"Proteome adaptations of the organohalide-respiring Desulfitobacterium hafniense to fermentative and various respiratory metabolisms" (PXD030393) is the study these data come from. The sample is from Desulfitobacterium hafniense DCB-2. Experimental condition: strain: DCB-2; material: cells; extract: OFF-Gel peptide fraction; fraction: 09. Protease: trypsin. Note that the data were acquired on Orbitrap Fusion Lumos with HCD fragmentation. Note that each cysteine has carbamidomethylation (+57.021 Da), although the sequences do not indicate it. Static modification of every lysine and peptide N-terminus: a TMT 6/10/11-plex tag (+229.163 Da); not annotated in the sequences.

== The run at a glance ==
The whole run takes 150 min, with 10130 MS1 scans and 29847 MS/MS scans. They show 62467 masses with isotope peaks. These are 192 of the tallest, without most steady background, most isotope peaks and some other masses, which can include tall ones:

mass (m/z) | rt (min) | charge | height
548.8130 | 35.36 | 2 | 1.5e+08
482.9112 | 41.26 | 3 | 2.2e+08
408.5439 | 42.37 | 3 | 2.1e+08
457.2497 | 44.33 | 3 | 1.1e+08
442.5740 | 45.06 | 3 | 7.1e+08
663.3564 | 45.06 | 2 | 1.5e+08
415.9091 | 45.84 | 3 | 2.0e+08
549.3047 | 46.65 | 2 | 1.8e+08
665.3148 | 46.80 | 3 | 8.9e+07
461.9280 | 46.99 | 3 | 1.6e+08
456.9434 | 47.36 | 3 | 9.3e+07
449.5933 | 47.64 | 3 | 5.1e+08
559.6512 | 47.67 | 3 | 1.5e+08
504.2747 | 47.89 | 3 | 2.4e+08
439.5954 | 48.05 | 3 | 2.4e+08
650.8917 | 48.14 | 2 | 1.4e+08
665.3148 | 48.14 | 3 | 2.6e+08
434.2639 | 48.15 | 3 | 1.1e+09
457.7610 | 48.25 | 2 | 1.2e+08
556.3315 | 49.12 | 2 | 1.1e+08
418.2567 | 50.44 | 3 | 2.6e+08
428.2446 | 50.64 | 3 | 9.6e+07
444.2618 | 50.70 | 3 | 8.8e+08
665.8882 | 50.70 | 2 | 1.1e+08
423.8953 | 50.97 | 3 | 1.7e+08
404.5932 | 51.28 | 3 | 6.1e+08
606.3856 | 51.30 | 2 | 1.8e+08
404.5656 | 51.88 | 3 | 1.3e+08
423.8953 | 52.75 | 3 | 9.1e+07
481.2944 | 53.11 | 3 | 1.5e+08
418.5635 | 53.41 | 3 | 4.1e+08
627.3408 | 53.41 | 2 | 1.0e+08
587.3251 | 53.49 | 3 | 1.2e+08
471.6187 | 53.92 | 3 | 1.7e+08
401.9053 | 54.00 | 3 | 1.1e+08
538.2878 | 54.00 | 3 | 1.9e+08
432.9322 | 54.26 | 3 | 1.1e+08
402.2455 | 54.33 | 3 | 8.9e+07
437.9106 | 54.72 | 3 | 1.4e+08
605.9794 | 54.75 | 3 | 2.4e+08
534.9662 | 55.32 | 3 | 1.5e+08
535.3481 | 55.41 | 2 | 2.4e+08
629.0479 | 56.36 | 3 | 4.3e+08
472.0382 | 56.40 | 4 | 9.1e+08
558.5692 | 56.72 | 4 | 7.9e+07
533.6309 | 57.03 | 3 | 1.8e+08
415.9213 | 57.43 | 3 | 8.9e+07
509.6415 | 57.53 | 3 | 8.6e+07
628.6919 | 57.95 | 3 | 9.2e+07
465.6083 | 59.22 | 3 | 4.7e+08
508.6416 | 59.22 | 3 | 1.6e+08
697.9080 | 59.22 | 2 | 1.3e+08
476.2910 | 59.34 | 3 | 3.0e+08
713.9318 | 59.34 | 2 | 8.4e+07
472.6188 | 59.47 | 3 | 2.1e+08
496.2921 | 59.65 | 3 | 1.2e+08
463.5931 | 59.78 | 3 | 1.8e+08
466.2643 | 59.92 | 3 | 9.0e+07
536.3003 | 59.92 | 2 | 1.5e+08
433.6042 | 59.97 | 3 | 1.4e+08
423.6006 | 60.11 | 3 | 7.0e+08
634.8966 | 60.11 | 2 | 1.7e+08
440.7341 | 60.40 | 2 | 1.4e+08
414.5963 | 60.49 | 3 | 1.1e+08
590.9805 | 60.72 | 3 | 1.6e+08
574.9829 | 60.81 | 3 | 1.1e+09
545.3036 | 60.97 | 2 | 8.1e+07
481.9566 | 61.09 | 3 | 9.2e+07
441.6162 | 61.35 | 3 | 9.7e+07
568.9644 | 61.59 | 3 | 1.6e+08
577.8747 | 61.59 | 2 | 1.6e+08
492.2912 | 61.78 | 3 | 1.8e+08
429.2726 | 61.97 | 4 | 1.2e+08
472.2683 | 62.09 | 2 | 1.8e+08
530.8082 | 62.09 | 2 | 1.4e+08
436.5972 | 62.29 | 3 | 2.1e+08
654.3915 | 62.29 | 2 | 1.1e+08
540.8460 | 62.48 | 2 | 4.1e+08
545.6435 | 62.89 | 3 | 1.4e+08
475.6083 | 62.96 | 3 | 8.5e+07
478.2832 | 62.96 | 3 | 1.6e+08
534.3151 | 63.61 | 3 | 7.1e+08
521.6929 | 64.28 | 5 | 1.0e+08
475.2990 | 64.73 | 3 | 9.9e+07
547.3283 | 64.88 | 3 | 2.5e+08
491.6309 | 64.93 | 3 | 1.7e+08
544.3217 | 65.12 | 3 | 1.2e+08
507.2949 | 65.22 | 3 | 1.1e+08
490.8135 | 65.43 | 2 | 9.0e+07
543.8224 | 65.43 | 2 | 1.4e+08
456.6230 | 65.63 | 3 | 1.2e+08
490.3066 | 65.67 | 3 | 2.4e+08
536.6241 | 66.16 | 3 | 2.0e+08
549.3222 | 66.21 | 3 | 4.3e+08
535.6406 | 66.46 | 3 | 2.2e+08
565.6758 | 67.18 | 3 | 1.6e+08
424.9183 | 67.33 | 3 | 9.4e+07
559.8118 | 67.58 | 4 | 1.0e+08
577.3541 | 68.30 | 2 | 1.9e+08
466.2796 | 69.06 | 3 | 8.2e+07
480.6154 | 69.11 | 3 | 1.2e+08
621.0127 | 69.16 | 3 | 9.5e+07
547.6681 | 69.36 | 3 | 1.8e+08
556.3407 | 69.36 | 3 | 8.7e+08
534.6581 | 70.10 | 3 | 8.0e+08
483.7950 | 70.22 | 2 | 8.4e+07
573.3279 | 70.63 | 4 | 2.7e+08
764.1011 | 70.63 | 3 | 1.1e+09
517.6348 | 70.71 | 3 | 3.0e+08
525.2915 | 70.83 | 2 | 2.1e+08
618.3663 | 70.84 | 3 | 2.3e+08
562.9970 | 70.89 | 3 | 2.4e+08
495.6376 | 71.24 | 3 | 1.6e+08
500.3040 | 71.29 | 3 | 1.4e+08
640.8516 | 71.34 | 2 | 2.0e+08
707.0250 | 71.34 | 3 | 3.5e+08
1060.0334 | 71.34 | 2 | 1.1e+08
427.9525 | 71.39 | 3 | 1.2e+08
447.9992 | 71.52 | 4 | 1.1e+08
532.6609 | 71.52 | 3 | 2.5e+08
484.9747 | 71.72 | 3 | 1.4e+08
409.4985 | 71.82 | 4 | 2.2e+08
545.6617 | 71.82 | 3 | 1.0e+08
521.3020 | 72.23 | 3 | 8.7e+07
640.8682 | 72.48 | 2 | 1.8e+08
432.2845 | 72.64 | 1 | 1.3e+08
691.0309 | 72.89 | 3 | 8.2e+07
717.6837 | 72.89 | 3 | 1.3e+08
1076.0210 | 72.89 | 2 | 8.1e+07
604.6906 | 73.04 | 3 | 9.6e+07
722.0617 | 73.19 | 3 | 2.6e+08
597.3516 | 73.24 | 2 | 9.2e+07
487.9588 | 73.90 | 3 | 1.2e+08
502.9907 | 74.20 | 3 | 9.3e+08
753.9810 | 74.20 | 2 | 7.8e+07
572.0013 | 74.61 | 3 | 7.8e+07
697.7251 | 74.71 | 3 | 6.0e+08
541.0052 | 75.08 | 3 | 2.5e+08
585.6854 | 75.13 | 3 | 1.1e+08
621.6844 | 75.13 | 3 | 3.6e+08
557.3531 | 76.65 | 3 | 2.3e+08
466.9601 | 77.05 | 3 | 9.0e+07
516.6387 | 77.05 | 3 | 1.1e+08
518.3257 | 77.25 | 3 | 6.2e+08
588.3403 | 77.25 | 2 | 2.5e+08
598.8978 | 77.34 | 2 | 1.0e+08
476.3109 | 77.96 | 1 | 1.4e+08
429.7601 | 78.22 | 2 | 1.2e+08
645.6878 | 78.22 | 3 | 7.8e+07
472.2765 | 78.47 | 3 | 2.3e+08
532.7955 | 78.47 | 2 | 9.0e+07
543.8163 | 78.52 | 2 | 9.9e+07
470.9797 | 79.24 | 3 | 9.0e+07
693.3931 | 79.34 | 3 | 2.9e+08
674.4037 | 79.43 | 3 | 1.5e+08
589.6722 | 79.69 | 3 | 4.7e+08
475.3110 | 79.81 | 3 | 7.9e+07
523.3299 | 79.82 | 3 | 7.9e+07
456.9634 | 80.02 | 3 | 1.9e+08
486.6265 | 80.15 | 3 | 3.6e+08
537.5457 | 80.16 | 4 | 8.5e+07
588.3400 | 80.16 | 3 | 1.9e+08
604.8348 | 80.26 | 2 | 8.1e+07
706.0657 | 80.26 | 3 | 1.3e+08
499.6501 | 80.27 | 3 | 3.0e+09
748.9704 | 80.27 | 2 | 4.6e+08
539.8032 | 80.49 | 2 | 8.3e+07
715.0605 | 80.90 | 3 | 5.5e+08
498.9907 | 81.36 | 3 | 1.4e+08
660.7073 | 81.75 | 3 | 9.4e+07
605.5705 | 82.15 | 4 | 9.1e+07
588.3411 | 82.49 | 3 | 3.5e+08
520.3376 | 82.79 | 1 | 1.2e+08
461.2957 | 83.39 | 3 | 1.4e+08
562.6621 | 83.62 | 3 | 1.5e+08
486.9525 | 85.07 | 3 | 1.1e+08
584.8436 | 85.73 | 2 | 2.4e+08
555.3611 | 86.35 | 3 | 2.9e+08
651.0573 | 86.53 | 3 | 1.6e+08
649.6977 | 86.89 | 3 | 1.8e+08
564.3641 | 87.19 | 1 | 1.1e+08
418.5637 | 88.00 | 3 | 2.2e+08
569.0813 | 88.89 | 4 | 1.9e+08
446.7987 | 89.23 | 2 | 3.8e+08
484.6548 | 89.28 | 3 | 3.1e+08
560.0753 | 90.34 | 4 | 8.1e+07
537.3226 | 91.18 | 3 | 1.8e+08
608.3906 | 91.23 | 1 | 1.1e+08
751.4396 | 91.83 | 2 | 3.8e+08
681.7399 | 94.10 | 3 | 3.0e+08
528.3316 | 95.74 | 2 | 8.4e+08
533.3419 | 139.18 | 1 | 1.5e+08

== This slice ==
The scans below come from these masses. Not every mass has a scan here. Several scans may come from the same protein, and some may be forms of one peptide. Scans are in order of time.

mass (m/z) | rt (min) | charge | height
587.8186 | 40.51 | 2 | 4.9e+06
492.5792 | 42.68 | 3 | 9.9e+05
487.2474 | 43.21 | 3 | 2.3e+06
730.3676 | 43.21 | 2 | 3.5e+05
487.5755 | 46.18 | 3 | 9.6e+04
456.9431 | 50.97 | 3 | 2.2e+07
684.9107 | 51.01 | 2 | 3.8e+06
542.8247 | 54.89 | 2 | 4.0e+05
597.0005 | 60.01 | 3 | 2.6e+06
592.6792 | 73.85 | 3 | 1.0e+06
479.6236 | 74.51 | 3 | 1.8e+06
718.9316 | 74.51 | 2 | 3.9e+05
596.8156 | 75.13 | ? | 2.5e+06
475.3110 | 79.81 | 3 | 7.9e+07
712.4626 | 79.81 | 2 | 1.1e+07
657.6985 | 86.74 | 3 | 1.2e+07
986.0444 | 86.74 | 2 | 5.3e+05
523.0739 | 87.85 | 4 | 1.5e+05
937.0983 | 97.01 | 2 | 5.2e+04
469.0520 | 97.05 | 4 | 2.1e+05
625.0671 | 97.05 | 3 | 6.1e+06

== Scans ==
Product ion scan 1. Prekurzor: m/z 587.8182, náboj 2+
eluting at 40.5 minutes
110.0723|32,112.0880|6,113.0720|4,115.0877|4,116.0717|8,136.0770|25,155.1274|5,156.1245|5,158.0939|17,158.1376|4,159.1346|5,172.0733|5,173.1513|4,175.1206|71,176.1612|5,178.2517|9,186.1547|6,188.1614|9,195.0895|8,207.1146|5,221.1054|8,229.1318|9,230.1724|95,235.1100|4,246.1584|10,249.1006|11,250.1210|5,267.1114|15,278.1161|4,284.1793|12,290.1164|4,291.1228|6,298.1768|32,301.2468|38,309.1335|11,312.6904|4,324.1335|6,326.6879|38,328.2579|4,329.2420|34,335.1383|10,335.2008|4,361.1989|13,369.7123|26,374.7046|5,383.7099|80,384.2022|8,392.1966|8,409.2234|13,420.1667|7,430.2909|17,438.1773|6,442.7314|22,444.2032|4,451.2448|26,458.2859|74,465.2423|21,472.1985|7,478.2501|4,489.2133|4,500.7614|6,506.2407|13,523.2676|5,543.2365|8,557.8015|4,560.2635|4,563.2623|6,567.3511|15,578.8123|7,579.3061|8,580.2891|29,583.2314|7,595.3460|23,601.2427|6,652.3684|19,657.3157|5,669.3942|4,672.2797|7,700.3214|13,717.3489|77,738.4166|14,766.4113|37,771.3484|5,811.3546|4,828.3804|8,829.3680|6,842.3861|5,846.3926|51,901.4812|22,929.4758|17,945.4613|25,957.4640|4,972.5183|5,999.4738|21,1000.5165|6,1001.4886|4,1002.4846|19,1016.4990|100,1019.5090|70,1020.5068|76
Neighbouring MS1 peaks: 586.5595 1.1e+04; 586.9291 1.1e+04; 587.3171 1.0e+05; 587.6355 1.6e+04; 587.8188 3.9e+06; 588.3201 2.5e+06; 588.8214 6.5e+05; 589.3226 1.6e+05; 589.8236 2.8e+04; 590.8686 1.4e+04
Matched peaks: {"y1": 175.1206, "y2": 246.1584, "y3": 409.2234, "y4": 523.2676, "y5": 580.2891, "y6": 717.3489, "y7": 846.3926, "b1": 329.2420, "b2": 458.2859, "b3": 595.3460, "b4": 652.3684, "b4(2+)": 326.6879, "b5": 766.4113, "b5(2+)": 383.7099, "b6": 929.4758, "b6(2+)": 465.2423, "b7": 1000.5165, "b7(2+)": 500.7614, "y1-17": 158.0939, "y2-17": 229.1318, "y3-17": 392.1966, "y4-17": 506.2407, "y5-17": 563.2623, "y6-17": 700.3214, "y7-18": 828.3804, "y7-17": 829.3680, "b5-18(2+)": 374.7046, "a1": 301.2468, "a2": 430.2909, "a3": 567.3511, "a5": 738.4166, "a6": 901.4812, "a7": 972.5183, "prec-18(2+)": 578.8123, "prec-17(2+)": 579.3061, "internal GN": 172.0733, "internal HG": 195.0895, "internal YA-28": 207.1146, "internal YA": 235.1100, "internal EH-18": 249.1006, "internal NY-28": 250.1210, "internal EH": 267.1114, "internal NY": 278.1161, "internal HGN": 309.1335, "internal EHG": 324.1335, "internal GNY": 335.1383, "internal EHGN": 438.1773, "internal HGNY": 472.1985, "imm. H": 110.0723, "imm. R-17": 112.0880, "imm. Y": 136.0770, "cleaved tag": 230.1724}
Call: VEHGNYAR
Estimated probability: 99%
From: Hydantoinase/oxoprolinase (Dhaf_2734, B8FWE8)

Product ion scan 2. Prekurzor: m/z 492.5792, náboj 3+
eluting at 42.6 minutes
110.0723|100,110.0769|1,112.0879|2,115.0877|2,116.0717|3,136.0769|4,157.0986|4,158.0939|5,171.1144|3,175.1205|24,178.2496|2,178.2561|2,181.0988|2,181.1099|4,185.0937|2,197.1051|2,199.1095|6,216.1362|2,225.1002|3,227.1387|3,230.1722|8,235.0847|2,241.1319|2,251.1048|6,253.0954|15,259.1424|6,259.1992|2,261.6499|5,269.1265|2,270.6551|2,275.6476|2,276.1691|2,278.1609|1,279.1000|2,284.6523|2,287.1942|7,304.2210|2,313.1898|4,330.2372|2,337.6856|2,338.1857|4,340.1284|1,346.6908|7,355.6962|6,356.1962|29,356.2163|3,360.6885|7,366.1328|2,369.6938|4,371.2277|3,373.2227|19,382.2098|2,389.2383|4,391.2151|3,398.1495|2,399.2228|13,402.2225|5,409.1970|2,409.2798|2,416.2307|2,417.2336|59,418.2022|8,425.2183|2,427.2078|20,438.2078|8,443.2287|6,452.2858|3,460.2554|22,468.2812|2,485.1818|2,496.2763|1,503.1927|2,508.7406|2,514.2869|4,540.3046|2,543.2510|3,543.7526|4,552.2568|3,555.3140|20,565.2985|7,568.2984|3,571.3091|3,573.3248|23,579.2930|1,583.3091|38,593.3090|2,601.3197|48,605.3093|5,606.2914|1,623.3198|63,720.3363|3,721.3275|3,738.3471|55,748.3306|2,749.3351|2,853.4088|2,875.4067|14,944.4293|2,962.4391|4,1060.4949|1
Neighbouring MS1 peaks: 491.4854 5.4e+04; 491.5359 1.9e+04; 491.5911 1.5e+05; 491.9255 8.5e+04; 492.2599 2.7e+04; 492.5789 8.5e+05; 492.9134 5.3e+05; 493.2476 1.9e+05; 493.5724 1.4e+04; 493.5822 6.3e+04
Matched peaks: no ion series assigned
Call: unassigned

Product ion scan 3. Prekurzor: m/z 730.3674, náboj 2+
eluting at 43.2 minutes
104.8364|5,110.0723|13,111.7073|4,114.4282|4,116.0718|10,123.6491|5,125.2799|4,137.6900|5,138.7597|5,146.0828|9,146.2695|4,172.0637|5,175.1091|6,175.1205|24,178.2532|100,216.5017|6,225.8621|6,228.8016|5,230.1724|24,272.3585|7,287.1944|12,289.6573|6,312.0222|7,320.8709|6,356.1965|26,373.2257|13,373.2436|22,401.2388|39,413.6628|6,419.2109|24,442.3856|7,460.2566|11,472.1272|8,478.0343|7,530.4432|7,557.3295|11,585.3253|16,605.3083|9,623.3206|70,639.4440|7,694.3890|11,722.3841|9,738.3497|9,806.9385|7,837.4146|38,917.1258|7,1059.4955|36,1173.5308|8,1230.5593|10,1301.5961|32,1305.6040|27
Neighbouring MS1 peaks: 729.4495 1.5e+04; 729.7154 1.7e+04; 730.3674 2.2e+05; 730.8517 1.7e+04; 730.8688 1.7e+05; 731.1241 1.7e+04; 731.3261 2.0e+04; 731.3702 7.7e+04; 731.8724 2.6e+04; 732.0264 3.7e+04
Matched peaks: {"y1": 175.1205, "y3": 373.2257, "y4": 460.2566, "y5": 623.3206, "y6": 738.3497, "y9": 1059.4955, "y10": 1173.5308, "b1": 287.1944, "b2": 401.2388, "b4": 585.3253, "b5": 722.3841, "b6": 837.4146, "b6(2+)": 419.2109, "y3-17": 356.1965, "y5-18": 605.3083, "a2": 373.2436, "a4": 557.3295, "a5": 694.3890, "imm. H": 110.0723, "cleaved tag": 230.1724}
Call: GNPSHDYSPTR
Estimated probability: 99%
From: Ig domain protein (Dhaf_4481, B8FWI4)

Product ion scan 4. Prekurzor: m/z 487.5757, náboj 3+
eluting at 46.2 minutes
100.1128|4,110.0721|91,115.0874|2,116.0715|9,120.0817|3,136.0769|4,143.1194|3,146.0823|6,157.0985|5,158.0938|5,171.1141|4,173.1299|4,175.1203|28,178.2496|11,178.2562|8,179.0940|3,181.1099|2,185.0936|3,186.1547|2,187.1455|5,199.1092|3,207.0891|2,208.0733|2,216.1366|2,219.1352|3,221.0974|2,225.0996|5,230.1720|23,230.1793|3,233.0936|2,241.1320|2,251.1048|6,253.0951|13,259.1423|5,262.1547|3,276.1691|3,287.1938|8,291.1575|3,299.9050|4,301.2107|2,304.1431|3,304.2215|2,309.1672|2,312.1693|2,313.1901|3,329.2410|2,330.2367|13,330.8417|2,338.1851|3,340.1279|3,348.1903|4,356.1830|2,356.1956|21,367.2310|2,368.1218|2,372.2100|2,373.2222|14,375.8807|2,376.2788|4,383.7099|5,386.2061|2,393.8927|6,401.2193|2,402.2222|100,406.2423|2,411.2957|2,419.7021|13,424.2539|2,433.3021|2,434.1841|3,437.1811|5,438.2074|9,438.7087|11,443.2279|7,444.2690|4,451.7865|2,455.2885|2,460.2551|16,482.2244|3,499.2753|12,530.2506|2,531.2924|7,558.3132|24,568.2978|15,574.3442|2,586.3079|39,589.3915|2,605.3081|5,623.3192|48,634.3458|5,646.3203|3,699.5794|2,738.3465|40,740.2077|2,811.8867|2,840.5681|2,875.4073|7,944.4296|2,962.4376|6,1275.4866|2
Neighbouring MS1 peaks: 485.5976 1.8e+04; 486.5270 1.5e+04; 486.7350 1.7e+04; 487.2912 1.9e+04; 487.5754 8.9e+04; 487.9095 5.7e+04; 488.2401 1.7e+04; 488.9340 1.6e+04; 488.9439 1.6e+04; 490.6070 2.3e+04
Compared with scan 3, this peptide measures about 0.99 Da heavier. Recurring here: scan 3's b1, y1, y3, y4, y5 and y6. Shifted by that mass, divided by the ion's charge: scan 3's b2 to 402.2222, b4 to 586.3079, b6(2+) to 419.7021.
Matched peaks: {"y1": 175.1203, "y2": 276.1691, "y3": 373.2222, "y4": 460.2551, "y5": 623.3192, "y6": 738.3465, "y7": 875.4073, "y7(2+)": 438.2074, "y8": 962.4376, "y9(2+)": 530.2506, "b1": 287.1938, "b2": 402.2222, "b3": 499.2753, "b4": 586.3079, "b6(2+)": 419.7021, "y1-17": 158.0938, "y2-17": 259.1423, "y3-17": 356.1956, "y4-17": 443.2279, "y5-18": 605.3081, "y8-18": 944.4296, "b4-18": 568.2978, "a4": 558.3132, "internal PS-28": 157.0985, "internal PT-28": 171.1141, "internal PS": 185.0936, "internal PT": 199.1092, "internal SH-18": 207.0891, "internal SH": 225.0996, "internal YS-18": 233.0936, "internal YS": 251.1048, "internal HD": 253.0951, "internal SHD": 340.1279, "internal N[Deamidated]PSH": 437.1811, "imm. H": 110.0721, "imm. Y": 136.0769, "cleaved tag": 230.1720}
Call: GN[Deamidated]PSHDYSPTR
Estimated probability: 99%
From: Ig domain protein (Dhaf_4481, B8FWI4)

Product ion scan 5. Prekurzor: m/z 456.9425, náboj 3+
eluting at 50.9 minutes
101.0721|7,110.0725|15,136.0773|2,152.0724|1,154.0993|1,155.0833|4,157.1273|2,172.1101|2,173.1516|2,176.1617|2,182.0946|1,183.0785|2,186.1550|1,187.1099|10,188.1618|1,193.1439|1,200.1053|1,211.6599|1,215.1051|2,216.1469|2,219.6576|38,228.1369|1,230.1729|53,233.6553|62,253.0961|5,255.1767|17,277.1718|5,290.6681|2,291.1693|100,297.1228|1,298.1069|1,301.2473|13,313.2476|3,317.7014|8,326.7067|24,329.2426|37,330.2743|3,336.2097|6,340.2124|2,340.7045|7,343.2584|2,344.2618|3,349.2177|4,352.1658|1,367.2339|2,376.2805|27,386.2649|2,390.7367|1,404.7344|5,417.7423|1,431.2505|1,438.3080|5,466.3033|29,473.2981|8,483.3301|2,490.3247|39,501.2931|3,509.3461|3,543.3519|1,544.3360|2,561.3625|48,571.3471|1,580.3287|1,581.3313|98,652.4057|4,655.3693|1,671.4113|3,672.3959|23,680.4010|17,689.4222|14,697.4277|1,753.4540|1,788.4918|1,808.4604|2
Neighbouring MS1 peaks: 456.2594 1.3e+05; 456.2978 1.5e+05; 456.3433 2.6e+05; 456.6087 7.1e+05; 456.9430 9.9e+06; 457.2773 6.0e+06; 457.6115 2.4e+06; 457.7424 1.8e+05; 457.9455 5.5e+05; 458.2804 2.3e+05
Matched peaks: {"y1": 376.2805, "y2": 490.3247, "y3": 561.3625, "y4": 689.4222, "y5": 788.4918, "b1": 329.2426, "b2": 466.3033, "b2(2+)": 233.6553, "b3": 581.3313, "b3(2+)": 291.1693, "b4": 680.4010, "b4(2+)": 340.7045, "b5": 808.4604, "b5(2+)": 404.7344, "y2-17": 473.2981, "y3-18": 543.3519, "y3-17": 544.3360, "y4-18": 671.4113, "y4-17": 672.3959, "b6-18(2+)": 431.2505, "a1": 301.2473, "a2": 438.3080, "a4": 652.4057, "internal QA-28": 172.1101, "internal DV-28": 187.1099, "internal QA": 200.1053, "internal DV": 215.1051, "internal VQ": 228.1369, "internal HD": 253.0961, "internal HDV": 352.1658, "imm. Q": 101.0721, "imm. H": 110.0725, "cleaved tag": 230.1729}
Call: VHDVQANK
Estimated probability: 99%
From: Dihydropteroate synthase (Dhaf_0151, B8FZD6)

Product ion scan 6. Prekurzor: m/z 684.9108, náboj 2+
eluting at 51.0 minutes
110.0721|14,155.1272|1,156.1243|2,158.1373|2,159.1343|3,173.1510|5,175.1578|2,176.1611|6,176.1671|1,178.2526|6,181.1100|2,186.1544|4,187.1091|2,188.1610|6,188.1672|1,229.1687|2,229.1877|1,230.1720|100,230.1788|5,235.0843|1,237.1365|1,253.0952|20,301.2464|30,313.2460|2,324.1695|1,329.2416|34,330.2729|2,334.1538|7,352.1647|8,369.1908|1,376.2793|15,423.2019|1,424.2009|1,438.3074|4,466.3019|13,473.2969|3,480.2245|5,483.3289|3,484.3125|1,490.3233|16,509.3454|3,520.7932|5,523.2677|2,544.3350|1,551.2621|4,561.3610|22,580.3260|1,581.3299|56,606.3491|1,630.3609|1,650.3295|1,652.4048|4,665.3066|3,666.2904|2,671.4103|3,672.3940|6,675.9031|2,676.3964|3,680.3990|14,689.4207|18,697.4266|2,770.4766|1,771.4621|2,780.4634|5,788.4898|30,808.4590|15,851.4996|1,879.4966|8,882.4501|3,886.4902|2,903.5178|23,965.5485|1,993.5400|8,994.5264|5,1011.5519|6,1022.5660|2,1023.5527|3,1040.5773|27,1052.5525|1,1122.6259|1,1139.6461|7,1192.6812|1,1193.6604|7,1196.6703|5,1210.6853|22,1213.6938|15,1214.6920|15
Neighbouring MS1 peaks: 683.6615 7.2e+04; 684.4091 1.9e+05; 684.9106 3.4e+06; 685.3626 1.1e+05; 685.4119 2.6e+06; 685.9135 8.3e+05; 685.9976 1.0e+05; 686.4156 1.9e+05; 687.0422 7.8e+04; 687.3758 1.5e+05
The same neutral mass as scan 5, at another charge and at about the same time. Shared peaks include scan 5's b3, b4, b5, y1, y2, y3, y4 and y5.
Matched peaks: {"y1": 376.2793, "y2": 490.3233, "y3": 561.3610, "y4": 689.4207, "y5": 788.4898, "y6": 903.5178, "y7": 1040.5773, "y7(2+)": 520.7932, "b1": 329.2416, "b2": 466.3019, "b3": 581.3299, "b4": 680.3990, "b5": 808.4590, "b6": 879.4966, "b7": 993.5400, "y2-17": 473.2969, "y3-17": 544.3350, "y4-18": 671.4103, "y4-17": 672.3940, "y5-17": 771.4621, "y6-17": 886.4902, "y7-18": 1022.5660, "y7-17": 1023.5527, "a1": 301.2464, "a2": 438.3074, "a4": 652.4048, "a5": 780.4634, "a6": 851.4996, "a7": 965.5485, "prec-18(2+)": 675.9031, "prec-17(2+)": 676.3964, "internal HD": 253.0952, "internal HDV": 352.1647, "internal HDVQ": 480.2245, "imm. H": 110.0721, "cleaved tag": 230.1720}
Call: VHDVQANK
Estimated probability: 99%
From: Dihydropteroate synthase (Dhaf_0151, B8FZD6)

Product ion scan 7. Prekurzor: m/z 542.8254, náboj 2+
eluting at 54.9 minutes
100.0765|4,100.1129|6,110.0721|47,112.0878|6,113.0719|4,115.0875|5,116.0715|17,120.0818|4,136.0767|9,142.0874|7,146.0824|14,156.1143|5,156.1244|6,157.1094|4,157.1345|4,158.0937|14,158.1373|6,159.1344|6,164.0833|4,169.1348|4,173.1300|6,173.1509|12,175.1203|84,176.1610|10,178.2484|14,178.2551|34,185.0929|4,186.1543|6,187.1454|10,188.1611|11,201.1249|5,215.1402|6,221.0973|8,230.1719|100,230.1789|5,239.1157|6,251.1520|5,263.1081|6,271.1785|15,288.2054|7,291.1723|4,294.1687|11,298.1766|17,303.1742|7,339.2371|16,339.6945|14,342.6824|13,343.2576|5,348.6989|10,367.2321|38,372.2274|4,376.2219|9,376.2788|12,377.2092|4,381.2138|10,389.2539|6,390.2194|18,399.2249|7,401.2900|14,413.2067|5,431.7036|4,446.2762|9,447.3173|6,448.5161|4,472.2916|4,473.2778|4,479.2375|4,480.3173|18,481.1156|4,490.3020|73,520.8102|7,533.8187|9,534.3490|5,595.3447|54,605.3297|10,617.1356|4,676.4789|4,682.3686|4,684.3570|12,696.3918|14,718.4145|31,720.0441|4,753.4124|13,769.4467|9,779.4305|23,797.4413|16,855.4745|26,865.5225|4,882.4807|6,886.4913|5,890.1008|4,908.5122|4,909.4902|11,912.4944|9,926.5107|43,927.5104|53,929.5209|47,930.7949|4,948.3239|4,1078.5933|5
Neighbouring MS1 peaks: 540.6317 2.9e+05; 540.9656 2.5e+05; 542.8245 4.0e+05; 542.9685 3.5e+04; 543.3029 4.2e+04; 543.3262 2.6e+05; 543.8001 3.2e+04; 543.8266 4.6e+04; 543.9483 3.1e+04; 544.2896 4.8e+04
Matched peaks: {"y1": 175.1203, "y2": 288.2054, "y3": 389.2539, "y4": 490.3020, "y5": 605.3297, "y6": 718.4145, "b1": 367.2321, "b2": 480.3173, "b3": 595.3447, "b4": 696.3918, "b4(2+)": 348.6989, "b5": 797.4413, "b5(2+)": 399.2249, "y1-18": 157.1094, "y1-17": 158.0937, "y2-17": 271.1785, "y3-17": 372.2274, "y4-18": 472.2916, "y4-17": 473.2778, "b4-18(2+)": 339.6945, "b5-18": 779.4305, "b5-18(2+)": 390.2194, "a1": 339.2371, "a5": 769.4467, "prec-18(2+)": 533.8187, "internal TI-28": 187.1454, "internal TI": 215.1402, "imm. H": 110.0721, "imm. R-17": 112.0878, "cleaved tag": 230.1719}
Call: HLDTTIR
Estimated probability: 99%
From: Hydantoinase/oxoprolinase (Dhaf_2734, B8FWE8)

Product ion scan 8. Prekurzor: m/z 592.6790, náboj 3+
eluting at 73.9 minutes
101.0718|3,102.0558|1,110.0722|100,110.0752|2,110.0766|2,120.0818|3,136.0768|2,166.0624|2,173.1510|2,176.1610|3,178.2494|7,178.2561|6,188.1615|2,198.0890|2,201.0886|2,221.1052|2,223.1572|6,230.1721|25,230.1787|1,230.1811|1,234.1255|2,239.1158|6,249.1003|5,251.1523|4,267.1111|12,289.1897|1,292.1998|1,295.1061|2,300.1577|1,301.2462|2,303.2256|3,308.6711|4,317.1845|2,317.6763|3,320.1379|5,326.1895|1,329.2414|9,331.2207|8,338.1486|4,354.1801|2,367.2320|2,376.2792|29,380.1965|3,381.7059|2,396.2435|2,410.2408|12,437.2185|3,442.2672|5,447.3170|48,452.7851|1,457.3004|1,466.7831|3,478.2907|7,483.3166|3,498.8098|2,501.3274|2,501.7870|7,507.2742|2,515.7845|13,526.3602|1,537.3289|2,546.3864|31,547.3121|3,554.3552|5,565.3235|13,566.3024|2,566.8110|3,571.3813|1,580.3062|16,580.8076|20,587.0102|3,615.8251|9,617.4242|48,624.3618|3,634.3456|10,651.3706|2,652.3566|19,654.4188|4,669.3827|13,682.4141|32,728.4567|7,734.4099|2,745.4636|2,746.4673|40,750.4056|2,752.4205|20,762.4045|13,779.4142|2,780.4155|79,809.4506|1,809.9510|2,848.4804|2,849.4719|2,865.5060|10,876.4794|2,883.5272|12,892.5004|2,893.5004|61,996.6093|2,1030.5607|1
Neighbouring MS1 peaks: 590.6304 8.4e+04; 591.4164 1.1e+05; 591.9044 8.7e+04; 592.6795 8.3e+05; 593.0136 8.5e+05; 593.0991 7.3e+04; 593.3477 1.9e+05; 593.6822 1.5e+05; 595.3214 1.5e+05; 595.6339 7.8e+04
Matched peaks: {"y1": 376.2792, "y2": 447.3170, "y3": 546.3864, "y4": 617.4242, "y5": 746.4673, "y6": 883.5272, "y6(2+)": 442.2672, "y7": 996.6093, "y7(2+)": 498.8098, "b1": 331.2207, "b2": 478.2907, "b3": 565.3235, "b4": 652.3566, "b5": 780.4155, "b6": 893.5004, "b7": 1030.5607, "b7(2+)": 515.7845, "b8(2+)": 580.3062, "b9(2+)": 615.8251, "b3-18": 547.3121, "b4-18": 634.3456, "b5-18": 762.4045, "b6-17": 876.4794, "b7-17(2+)": 507.2742, "a1": 303.2256, "a3": 537.3289, "a4": 624.3618, "a5": 752.4205, "a6": 865.5060, "internal Q[Deamidated]A": 201.0886, "internal LH-28": 223.1572, "internal HQ[Deamidated]-28": 239.1158, "internal LH": 251.1523, "internal HQ[Deamidated]": 267.1111, "internal Q[Deamidated]AV": 300.1577, "internal HQ[Deamidated]A": 338.1486, "internal LHQ[Deamidated]": 380.1965, "internal HQ[Deamidated]AV": 437.2185, "imm. Q": 101.0718, "imm. H": 110.0722, "imm. F": 120.0818, "cleaved tag": 230.1721, "b8(2+)+i": 580.8076}
Call: TFSSQLHQ[Deamidated]AVAK
Estimated probability: 99%
From: Hydantoinase/oxoprolinase (Dhaf_2734, B8FWE8)

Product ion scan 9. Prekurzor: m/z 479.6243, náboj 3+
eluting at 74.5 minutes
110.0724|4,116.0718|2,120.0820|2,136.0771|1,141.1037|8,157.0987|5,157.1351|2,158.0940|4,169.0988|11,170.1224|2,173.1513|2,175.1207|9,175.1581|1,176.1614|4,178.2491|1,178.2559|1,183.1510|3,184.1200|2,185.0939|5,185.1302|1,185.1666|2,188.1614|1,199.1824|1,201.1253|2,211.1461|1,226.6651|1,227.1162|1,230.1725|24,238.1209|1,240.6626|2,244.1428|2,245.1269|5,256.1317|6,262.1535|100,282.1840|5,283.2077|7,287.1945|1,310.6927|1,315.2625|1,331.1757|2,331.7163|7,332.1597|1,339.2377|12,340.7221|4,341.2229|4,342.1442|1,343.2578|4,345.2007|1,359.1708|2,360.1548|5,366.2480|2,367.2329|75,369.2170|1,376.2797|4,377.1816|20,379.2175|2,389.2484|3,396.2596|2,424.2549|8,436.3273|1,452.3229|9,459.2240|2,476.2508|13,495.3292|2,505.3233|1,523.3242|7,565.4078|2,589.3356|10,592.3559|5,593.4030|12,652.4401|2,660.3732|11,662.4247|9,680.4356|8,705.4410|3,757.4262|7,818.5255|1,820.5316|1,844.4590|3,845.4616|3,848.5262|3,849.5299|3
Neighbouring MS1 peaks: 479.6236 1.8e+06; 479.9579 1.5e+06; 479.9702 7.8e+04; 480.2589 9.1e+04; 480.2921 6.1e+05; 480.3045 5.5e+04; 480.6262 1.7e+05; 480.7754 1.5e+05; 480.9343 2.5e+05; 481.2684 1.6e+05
Matched peaks: {"y1": 175.1207, "y2": 262.1535, "y3": 377.1816, "y4": 476.2508, "y5": 589.3356, "y6": 660.3732, "y7": 757.4262, "y7(2+)": 379.2175, "y8": 844.4590, "b1": 367.2329, "b1(2+)": 184.1200, "b2(2+)": 240.6626, "b3": 593.4030, "b4": 680.4356, "b4(2+)": 340.7221, "b5(2+)": 389.2484, "b6": 848.5262, "y1-17": 158.0940, "y2-18": 244.1428, "y2-17": 245.1269, "y3-18": 359.1708, "y3-17": 360.1548, "y4-17": 459.2240, "b4-18": 662.4247, "b4-18(2+)": 331.7163, "a1": 339.2377, "a2": 452.3229, "a3": 565.4078, "a4": 652.4401, "a6": 820.5316, "internal PA-28": 141.1037, "internal SP-28": 157.0987, "internal AL-28": 157.1351, "internal PA": 169.0988, "internal SP": 185.0939, "internal AL": 185.1302, "internal IS": 201.1253, "internal SPA-18": 238.1209, "internal SPA": 256.1317, "internal PAL": 282.1840, "internal ISPA": 369.2170, "imm. H": 110.0724, "cleaved tag": 230.1725, "y8+i": 845.4616, "b6+i": 849.5299}
Call: HLISPALVN[Deamidated]SR
Estimated probability: 99%
From: Protein-arginine kinase (mcsB, B8G1T2)

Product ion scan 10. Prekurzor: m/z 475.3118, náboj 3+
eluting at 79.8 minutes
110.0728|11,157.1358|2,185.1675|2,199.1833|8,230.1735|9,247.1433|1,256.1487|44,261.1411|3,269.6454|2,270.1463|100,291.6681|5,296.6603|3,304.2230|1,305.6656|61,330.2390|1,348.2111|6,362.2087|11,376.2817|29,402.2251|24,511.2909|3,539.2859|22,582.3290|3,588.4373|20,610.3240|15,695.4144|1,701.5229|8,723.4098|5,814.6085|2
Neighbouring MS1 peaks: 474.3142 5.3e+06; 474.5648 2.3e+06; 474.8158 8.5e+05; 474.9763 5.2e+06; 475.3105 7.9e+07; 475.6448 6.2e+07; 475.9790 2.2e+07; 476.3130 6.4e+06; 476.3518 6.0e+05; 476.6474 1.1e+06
Matched peaks: {"y1": 376.2817, "y3": 588.4373, "y4": 701.5229, "y5": 814.6085, "b2": 402.2251, "b3": 539.2859, "b3(2+)": 270.1463, "b4": 610.3240, "b4(2+)": 305.6656, "b5": 723.4098, "b5(2+)": 362.2087, "b3-18(2+)": 261.1411, "b4-18(2+)": 296.6603, "a3": 511.2909, "a4": 582.3290, "a5": 695.4144, "imm. H": 110.0728, "cleaved tag": 230.1735}
Call: GDHALILVK
Estimated probability: 99%
From: Ig domain protein (Dhaf_4481, B8FWI4)

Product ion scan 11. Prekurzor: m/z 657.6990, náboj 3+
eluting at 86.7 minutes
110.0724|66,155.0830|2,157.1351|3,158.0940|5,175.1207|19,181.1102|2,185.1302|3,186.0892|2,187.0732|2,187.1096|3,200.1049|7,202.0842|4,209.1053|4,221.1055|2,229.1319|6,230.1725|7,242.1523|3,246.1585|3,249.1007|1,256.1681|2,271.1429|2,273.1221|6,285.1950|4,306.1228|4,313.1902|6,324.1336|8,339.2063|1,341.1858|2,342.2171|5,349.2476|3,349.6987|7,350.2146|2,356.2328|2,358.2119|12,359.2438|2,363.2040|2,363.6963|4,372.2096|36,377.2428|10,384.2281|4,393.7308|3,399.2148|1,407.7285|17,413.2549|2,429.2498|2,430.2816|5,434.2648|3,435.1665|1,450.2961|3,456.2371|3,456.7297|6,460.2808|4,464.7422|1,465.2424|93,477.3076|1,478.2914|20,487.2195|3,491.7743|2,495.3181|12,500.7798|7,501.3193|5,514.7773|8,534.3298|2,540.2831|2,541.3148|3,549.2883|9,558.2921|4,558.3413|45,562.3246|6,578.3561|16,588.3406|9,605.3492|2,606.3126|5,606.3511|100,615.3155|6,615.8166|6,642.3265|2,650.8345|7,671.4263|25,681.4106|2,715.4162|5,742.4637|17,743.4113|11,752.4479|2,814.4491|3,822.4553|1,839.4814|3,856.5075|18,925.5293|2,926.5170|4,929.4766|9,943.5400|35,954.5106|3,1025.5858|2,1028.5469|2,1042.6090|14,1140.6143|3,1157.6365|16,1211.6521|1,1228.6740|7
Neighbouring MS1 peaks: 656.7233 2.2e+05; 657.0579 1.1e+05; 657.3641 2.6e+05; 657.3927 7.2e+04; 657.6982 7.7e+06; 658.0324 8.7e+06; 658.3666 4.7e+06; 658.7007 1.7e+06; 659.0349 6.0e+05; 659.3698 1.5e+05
Matched peaks: {"y1": 175.1207, "y2": 246.1585, "y3": 359.2438, "y4": 430.2816, "y5": 501.3193, "y6": 558.3413, "y7": 671.4263, "y8": 742.4637, "y9": 856.5075, "y10": 943.5400, "y11": 1042.6090, "y12": 1157.6365, "y13": 1228.6740, "b1": 377.2428, "b2": 478.2914, "b3": 606.3511, "b4": 743.4113, "b4(2+)": 372.2096, "b5": 814.4491, "b5(2+)": 407.7285, "b6": 929.4766, "b6(2+)": 465.2424, "b7": 1028.5469, "b7(2+)": 514.7773, "b8(2+)": 558.2921, "b9(2+)": 615.3155, "b10(2+)": 650.8345, "y1-17": 158.0940, "y2-17": 229.1319, "y3-17": 342.2171, "y4-17": 413.2549, "y6-17": 541.3148, "y9-17": 839.4814, "y10-18": 925.5293, "y10-17": 926.5170, "y11-17": 1025.5858, "y12-17": 1140.6143, "y13-17": 1211.6521, "b2-18": 460.2808, "b3-18": 588.3406, "b4-18(2+)": 363.2040, "b4-17(2+)": 363.6963, "b5-17(2+)": 399.2148, "b6-18(2+)": 456.2371, "b6-17(2+)": 456.7297, "b8-18(2+)": 549.2883, "b9-18(2+)": 606.3126, "b10-17(2+)": 642.3265, "a1": 349.2476, "a2": 450.2961, "a3": 578.3561, "a4": 715.4162, "internal AI-28": 157.1351, "internal HA-28": 181.1102, "internal AI": 185.1302, "internal NA": 186.0892, "internal AD": 187.0732, "internal VS": 187.1096, "internal GAA": 200.1049, "internal SN": 202.0842, "internal HA": 209.1053, "internal AIG": 242.1523, "internal AAL": 256.1681, "internal SNA": 273.1221, "internal AIGA": 313.1902, "internal HAD": 324.1336, "imm. H": 110.0724, "cleaved tag": 230.1725, "b9(2+)+i": 615.8166}
Call: FTQHADVSNAIGAALAR
Estimated probability: 99%
From: Hydantoinase/oxoprolinase (Dhaf_2734, B8FWE8)

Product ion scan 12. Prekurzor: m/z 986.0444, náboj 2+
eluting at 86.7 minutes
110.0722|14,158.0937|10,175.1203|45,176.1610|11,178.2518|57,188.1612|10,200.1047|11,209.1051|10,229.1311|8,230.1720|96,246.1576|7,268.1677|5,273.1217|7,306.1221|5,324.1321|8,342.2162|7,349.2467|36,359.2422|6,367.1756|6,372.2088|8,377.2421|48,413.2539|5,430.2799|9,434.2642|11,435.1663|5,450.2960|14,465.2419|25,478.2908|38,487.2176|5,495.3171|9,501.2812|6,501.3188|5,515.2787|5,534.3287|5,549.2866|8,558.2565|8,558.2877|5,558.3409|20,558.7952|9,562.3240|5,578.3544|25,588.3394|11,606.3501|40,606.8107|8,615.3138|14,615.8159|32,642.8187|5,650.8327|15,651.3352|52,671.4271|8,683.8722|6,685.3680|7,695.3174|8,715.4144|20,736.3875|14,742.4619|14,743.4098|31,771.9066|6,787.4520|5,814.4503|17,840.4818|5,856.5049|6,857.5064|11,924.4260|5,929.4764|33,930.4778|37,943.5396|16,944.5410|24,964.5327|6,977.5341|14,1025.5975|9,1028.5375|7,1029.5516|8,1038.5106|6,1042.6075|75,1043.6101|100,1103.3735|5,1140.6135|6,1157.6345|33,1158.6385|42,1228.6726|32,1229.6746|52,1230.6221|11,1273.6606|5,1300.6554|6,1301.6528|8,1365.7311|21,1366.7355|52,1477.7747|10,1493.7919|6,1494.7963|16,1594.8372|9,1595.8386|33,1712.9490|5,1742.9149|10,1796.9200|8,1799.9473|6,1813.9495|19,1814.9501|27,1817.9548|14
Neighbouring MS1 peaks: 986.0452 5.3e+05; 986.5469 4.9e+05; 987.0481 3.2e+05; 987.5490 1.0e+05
The same neutral mass as scan 11, in a different charge state and at about the same time. The peaks in common include that scan's y6, y7, y8, y9, y10, y11, y12 and y13.
Matched peaks: {"y1": 175.1203, "y2": 246.1576, "y3": 359.2422, "y4": 430.2799, "y5": 501.3188, "y6": 558.3409, "y7": 671.4271, "y8": 742.4619, "y9": 856.5049, "y10": 943.5396, "y11": 1042.6075, "y12": 1157.6345, "y13": 1228.6726, "y14": 1365.7311, "y15": 1493.7919, "y16": 1594.8372, "b1": 377.2421, "b2": 478.2908, "b3": 606.3501, "b4": 743.4098, "b5": 814.4503, "b6": 929.4764, "b7": 1028.5375, "b8(2+)": 558.2877, "b9(2+)": 615.3138, "b10": 1300.6554, "b10(2+)": 650.8327, "y1-17": 158.0937, "y2-17": 229.1311, "y3-17": 342.2162, "y4-17": 413.2539, "y12-17": 1140.6135, "b3-18": 588.3394, "b8-18(2+)": 549.2866, "a1": 349.2467, "a2": 450.2960, "a3": 578.3544, "a4": 715.4144, "prec-17(2+)": 977.5341, "internal GAA": 200.1047, "internal HA": 209.1051, "internal SNA": 273.1217, "internal HAD": 324.1321, "internal TQH": 367.1756, "imm. H": 110.0722, "cleaved tag": 230.1720, "b6+i": 930.4778, "y12+i": 1158.6385, "b10+i": 1301.6528}
Call: FTQHADVSNAIGAALAR
Estimated probability: 99%
From: Hydantoinase/oxoprolinase (Dhaf_2734, B8FWE8)

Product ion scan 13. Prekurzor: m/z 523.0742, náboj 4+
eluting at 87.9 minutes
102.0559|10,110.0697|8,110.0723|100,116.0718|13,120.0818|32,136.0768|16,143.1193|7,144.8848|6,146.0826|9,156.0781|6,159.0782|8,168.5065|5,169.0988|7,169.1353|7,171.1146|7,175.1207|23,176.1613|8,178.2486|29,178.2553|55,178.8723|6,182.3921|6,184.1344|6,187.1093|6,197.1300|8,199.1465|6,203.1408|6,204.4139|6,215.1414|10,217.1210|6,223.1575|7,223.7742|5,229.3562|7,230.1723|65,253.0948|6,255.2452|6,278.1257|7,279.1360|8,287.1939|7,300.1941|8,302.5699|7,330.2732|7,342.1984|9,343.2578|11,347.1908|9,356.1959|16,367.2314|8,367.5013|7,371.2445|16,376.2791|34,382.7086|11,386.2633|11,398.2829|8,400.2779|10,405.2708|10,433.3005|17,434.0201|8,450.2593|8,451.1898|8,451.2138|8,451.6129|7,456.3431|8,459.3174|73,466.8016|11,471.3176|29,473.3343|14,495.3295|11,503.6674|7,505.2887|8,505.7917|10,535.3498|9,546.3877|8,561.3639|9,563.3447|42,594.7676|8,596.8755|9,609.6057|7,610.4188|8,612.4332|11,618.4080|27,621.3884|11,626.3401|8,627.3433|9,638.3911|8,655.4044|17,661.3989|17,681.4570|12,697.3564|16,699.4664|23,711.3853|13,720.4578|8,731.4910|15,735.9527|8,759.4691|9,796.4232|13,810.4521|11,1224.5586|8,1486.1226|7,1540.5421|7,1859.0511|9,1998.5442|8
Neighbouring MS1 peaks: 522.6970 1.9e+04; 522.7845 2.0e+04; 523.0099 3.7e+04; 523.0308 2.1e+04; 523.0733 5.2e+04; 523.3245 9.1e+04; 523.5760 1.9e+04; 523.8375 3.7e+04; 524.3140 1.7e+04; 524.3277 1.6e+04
Matched peaks: {"y1": 175.1207, "y3": 371.2445, "y5": 621.3884, "y6": 720.4578, "y8(2+)": 596.8755, "y9(2+)": 661.3989, "b1": 287.1939, "b2": 400.2779, "b3": 471.3176, "b5": 655.4044, "imm. E": 102.0559, "imm. H": 110.0723, "cleaved tag": 230.1723}
Call: GIAPSLEDKVHLPVR
Estimated probability: 99%
From: Hydantoinase/oxoprolinase (Dhaf_2734, B8FWE8)

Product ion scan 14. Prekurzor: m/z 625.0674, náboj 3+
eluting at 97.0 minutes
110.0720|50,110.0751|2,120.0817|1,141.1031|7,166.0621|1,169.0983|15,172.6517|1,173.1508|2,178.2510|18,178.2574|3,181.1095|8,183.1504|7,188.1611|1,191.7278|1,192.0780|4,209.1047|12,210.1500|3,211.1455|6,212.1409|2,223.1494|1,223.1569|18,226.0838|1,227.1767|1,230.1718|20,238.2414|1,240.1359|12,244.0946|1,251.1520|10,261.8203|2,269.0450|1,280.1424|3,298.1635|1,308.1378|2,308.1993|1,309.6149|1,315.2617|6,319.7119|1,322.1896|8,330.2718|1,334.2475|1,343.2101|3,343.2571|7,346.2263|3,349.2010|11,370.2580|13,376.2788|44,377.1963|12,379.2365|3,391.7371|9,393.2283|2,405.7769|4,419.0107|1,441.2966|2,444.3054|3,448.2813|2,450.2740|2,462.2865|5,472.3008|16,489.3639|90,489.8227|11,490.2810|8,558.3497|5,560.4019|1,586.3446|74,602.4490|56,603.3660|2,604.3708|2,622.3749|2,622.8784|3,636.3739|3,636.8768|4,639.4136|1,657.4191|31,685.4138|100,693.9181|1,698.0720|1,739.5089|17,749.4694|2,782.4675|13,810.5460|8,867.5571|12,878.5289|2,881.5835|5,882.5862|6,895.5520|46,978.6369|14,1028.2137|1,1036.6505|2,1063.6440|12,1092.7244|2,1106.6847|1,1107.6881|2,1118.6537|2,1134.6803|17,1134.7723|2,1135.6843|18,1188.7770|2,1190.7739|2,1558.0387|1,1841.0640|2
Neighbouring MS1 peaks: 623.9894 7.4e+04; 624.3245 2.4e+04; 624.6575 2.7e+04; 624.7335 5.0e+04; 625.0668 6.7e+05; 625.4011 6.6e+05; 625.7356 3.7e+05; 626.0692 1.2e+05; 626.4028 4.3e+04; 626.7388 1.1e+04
Matched peaks: {"y1": 376.2788, "y2": 489.3639, "y3": 602.4490, "y4": 739.5089, "y4(2+)": 370.2580, "y5": 810.5460, "y5(2+)": 405.7769, "y6": 881.5835, "y6(2+)": 441.2966, "y7": 978.6369, "y7(2+)": 489.8227, "y9": 1188.7770, "b1": 343.2571, "b2": 472.3008, "b3": 586.3446, "b4": 685.4138, "b5": 782.4675, "b6": 895.5520, "b8": 1063.6440, "b9": 1134.6803, "b10(2+)": 636.3739, "b6-17": 878.5289, "a1": 315.2617, "a2": 444.3054, "a3": 558.3497, "a4": 657.4191, "a6": 867.5571, "a9": 1106.6847, "internal PA-28": 141.1031, "internal PA": 169.0983, "internal AH-28": 181.1095, "internal PL-28": 183.1504, "internal AH": 209.1047, "internal PL": 211.1455, "internal HI-28": 223.1569, "internal EN-18": 226.0838, "internal II": 227.1767, "internal PAA": 240.1359, "internal EN": 244.0946, "internal HI": 251.1520, "internal AAH": 280.1424, "internal PLP": 308.1993, "internal AHI": 322.1896, "internal PAAH": 377.1963, "internal PLPA": 379.2365, "internal AAHI": 393.2283, "internal PLPAA": 450.2740, "internal PAAHI": 490.2810, "internal PAAHII": 603.3660, "imm. H": 110.0720, "cleaved tag": 230.1718, "b10(2+)+i": 636.8768, "y6+i": 882.5862, "a9+i": 1107.6881, "b9+i": 1135.6843}
Call: LENVPLPAAHIIK
Estimated probability: 99%
From: Dihydropteroate synthase (Dhaf_0151, B8FZD6)

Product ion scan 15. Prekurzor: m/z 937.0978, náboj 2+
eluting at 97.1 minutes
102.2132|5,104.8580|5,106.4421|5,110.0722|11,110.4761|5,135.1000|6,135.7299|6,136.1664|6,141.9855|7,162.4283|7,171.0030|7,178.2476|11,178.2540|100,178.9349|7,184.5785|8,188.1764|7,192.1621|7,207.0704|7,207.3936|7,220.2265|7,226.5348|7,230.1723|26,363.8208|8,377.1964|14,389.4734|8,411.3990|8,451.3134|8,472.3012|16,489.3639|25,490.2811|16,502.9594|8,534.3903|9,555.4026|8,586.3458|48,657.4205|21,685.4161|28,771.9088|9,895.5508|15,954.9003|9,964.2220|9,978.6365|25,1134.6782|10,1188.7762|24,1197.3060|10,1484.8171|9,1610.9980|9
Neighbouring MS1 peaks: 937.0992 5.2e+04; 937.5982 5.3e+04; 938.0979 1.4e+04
Same neutral mass as scan 14, in a different charge state and at about the same time. The peaks in common include that scan's b2, b3, b4, b6, b9, y2, y7 and y9.
Matched peaks: {"y2": 489.3639, "y7": 978.6365, "y9": 1188.7762, "b2": 472.3012, "b3": 586.3458, "b4": 685.4161, "b6": 895.5508, "b9": 1134.6782, "a4": 657.4205, "internal PAAH": 377.1964, "internal PAAHI": 490.2811, "imm. H": 110.0722, "cleaved tag": 230.1723}
Call: LENVPLPAAHIIK
Estimated probability: 99%
From: Dihydropteroate synthase (Dhaf_0151, B8FZD6)

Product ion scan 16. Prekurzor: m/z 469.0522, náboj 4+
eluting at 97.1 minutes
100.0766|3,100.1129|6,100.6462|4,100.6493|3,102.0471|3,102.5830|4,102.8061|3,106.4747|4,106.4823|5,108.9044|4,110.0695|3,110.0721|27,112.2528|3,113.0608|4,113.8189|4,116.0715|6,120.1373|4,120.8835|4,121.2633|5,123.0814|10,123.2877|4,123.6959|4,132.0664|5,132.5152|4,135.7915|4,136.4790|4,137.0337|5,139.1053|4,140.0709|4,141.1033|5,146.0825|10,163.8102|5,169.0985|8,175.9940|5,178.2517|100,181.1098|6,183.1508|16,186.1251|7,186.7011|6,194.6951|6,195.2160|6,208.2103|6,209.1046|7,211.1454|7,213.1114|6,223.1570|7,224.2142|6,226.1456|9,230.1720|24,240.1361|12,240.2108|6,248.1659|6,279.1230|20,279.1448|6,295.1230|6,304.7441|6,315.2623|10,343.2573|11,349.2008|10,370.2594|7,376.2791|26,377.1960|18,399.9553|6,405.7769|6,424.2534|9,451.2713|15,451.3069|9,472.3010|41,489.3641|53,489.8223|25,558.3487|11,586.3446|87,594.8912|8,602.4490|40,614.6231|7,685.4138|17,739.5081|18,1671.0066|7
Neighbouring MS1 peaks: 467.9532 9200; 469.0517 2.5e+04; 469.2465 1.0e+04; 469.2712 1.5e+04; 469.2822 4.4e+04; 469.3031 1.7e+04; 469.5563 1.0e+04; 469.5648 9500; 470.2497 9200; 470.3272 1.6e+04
Same neutral mass as scan 14, in a different charge state and at about the same time. Recurring here: that scan's b4, y1, y2, y3, y4, y4(2+), y5(2+) and y7(2+).
Matched peaks: {"y1": 376.2791, "y2": 489.3641, "y3": 602.4490, "y4": 739.5081, "y4(2+)": 370.2594, "y5(2+)": 405.7769, "y7(2+)": 489.8223, "y9(2+)": 594.8912, "b1": 343.2573, "b2": 472.3010, "b3": 586.3446, "b4": 685.4138, "a1": 315.2623, "a3": 558.3487, "internal PA-28": 141.1033, "internal PA": 169.0985, "internal AH-28": 181.1098, "internal PL-28": 183.1508, "internal AH": 209.1046, "internal PL": 211.1454, "internal PAA": 240.1361, "internal PAAH": 377.1960, "imm. H": 110.0721, "cleaved tag": 230.1720}
Call: LENVPLPAAHIIK
Estimated probability: 99%
From: Dihydropteroate synthase (Dhaf_0151, B8FZD6)

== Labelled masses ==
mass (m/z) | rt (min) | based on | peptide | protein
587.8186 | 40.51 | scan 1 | VEHGNYAR | Hydantoinase/oxoprolinase (B8FWE8)
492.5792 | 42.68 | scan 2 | unassigned | -
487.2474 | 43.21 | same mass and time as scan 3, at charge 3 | GNPSHDYSPTR | Ig domain protein (B8FWI4)
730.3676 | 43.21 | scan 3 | GNPSHDYSPTR | Ig domain protein (B8FWI4)
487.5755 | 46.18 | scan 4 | GN[Deamidated]PSHDYSPTR | Ig domain protein (B8FWI4)
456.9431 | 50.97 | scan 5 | VHDVQANK | Dihydropteroate synthase (B8FZD6)
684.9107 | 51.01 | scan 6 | VHDVQANK | Dihydropteroate synthase (B8FZD6)
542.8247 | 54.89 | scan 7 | HLDTTIR | Hydantoinase/oxoprolinase (B8FWE8)
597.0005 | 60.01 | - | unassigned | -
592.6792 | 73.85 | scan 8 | TFSSQLHQ[Deamidated]AVAK | Hydantoinase/oxoprolinase (B8FWE8)
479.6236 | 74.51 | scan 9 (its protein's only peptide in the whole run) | HLISPALVN[Deamidated]SR | mcsB (rests on one peptide)
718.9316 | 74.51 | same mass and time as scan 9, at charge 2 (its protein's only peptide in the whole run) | HLISPALVN[Deamidated]SR | mcsB (rests on one peptide)
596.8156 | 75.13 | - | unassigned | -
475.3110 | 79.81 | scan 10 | GDHALILVK | Ig domain protein (B8FWI4)
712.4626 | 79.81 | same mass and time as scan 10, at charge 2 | GDHALILVK | Ig domain protein (B8FWI4)
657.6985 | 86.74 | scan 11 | FTQHADVSNAIGAALAR | Hydantoinase/oxoprolinase (B8FWE8)
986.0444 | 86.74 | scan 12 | FTQHADVSNAIGAALAR | Hydantoinase/oxoprolinase (B8FWE8)
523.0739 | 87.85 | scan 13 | GIAPSLEDKVHLPVR | Hydantoinase/oxoprolinase (B8FWE8)
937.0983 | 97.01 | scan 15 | LENVPLPAAHIIK | Dihydropteroate synthase (B8FZD6)
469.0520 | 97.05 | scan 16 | LENVPLPAAHIIK | Dihydropteroate synthase (B8FZD6)
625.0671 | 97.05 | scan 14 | LENVPLPAAHIIK | Dihydropteroate synthase (B8FZD6)

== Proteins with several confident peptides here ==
- Scans 1, 7, 8, 11, 12 and 13: 5 peptides of Hydantoinase/oxoprolinase (Dhaf_2734, B8FWE8). These scans cover residues 195-206, 347-354, 430-461 and 469-475 of its 559 residues.
- Scans 3, 4 and 10: 2 peptides of Ig domain protein (Dhaf_4481, B8FWI4). These scans cover residues 274-282 and 607-617 of its 637 residues.
- Scans 5, 6, 14, 15 and 16: 2 peptides of Dihydropteroate synthase (Dhaf_0151, B8FZD6). These scans cover residues 45-57 and 379-386 of its 407 residues.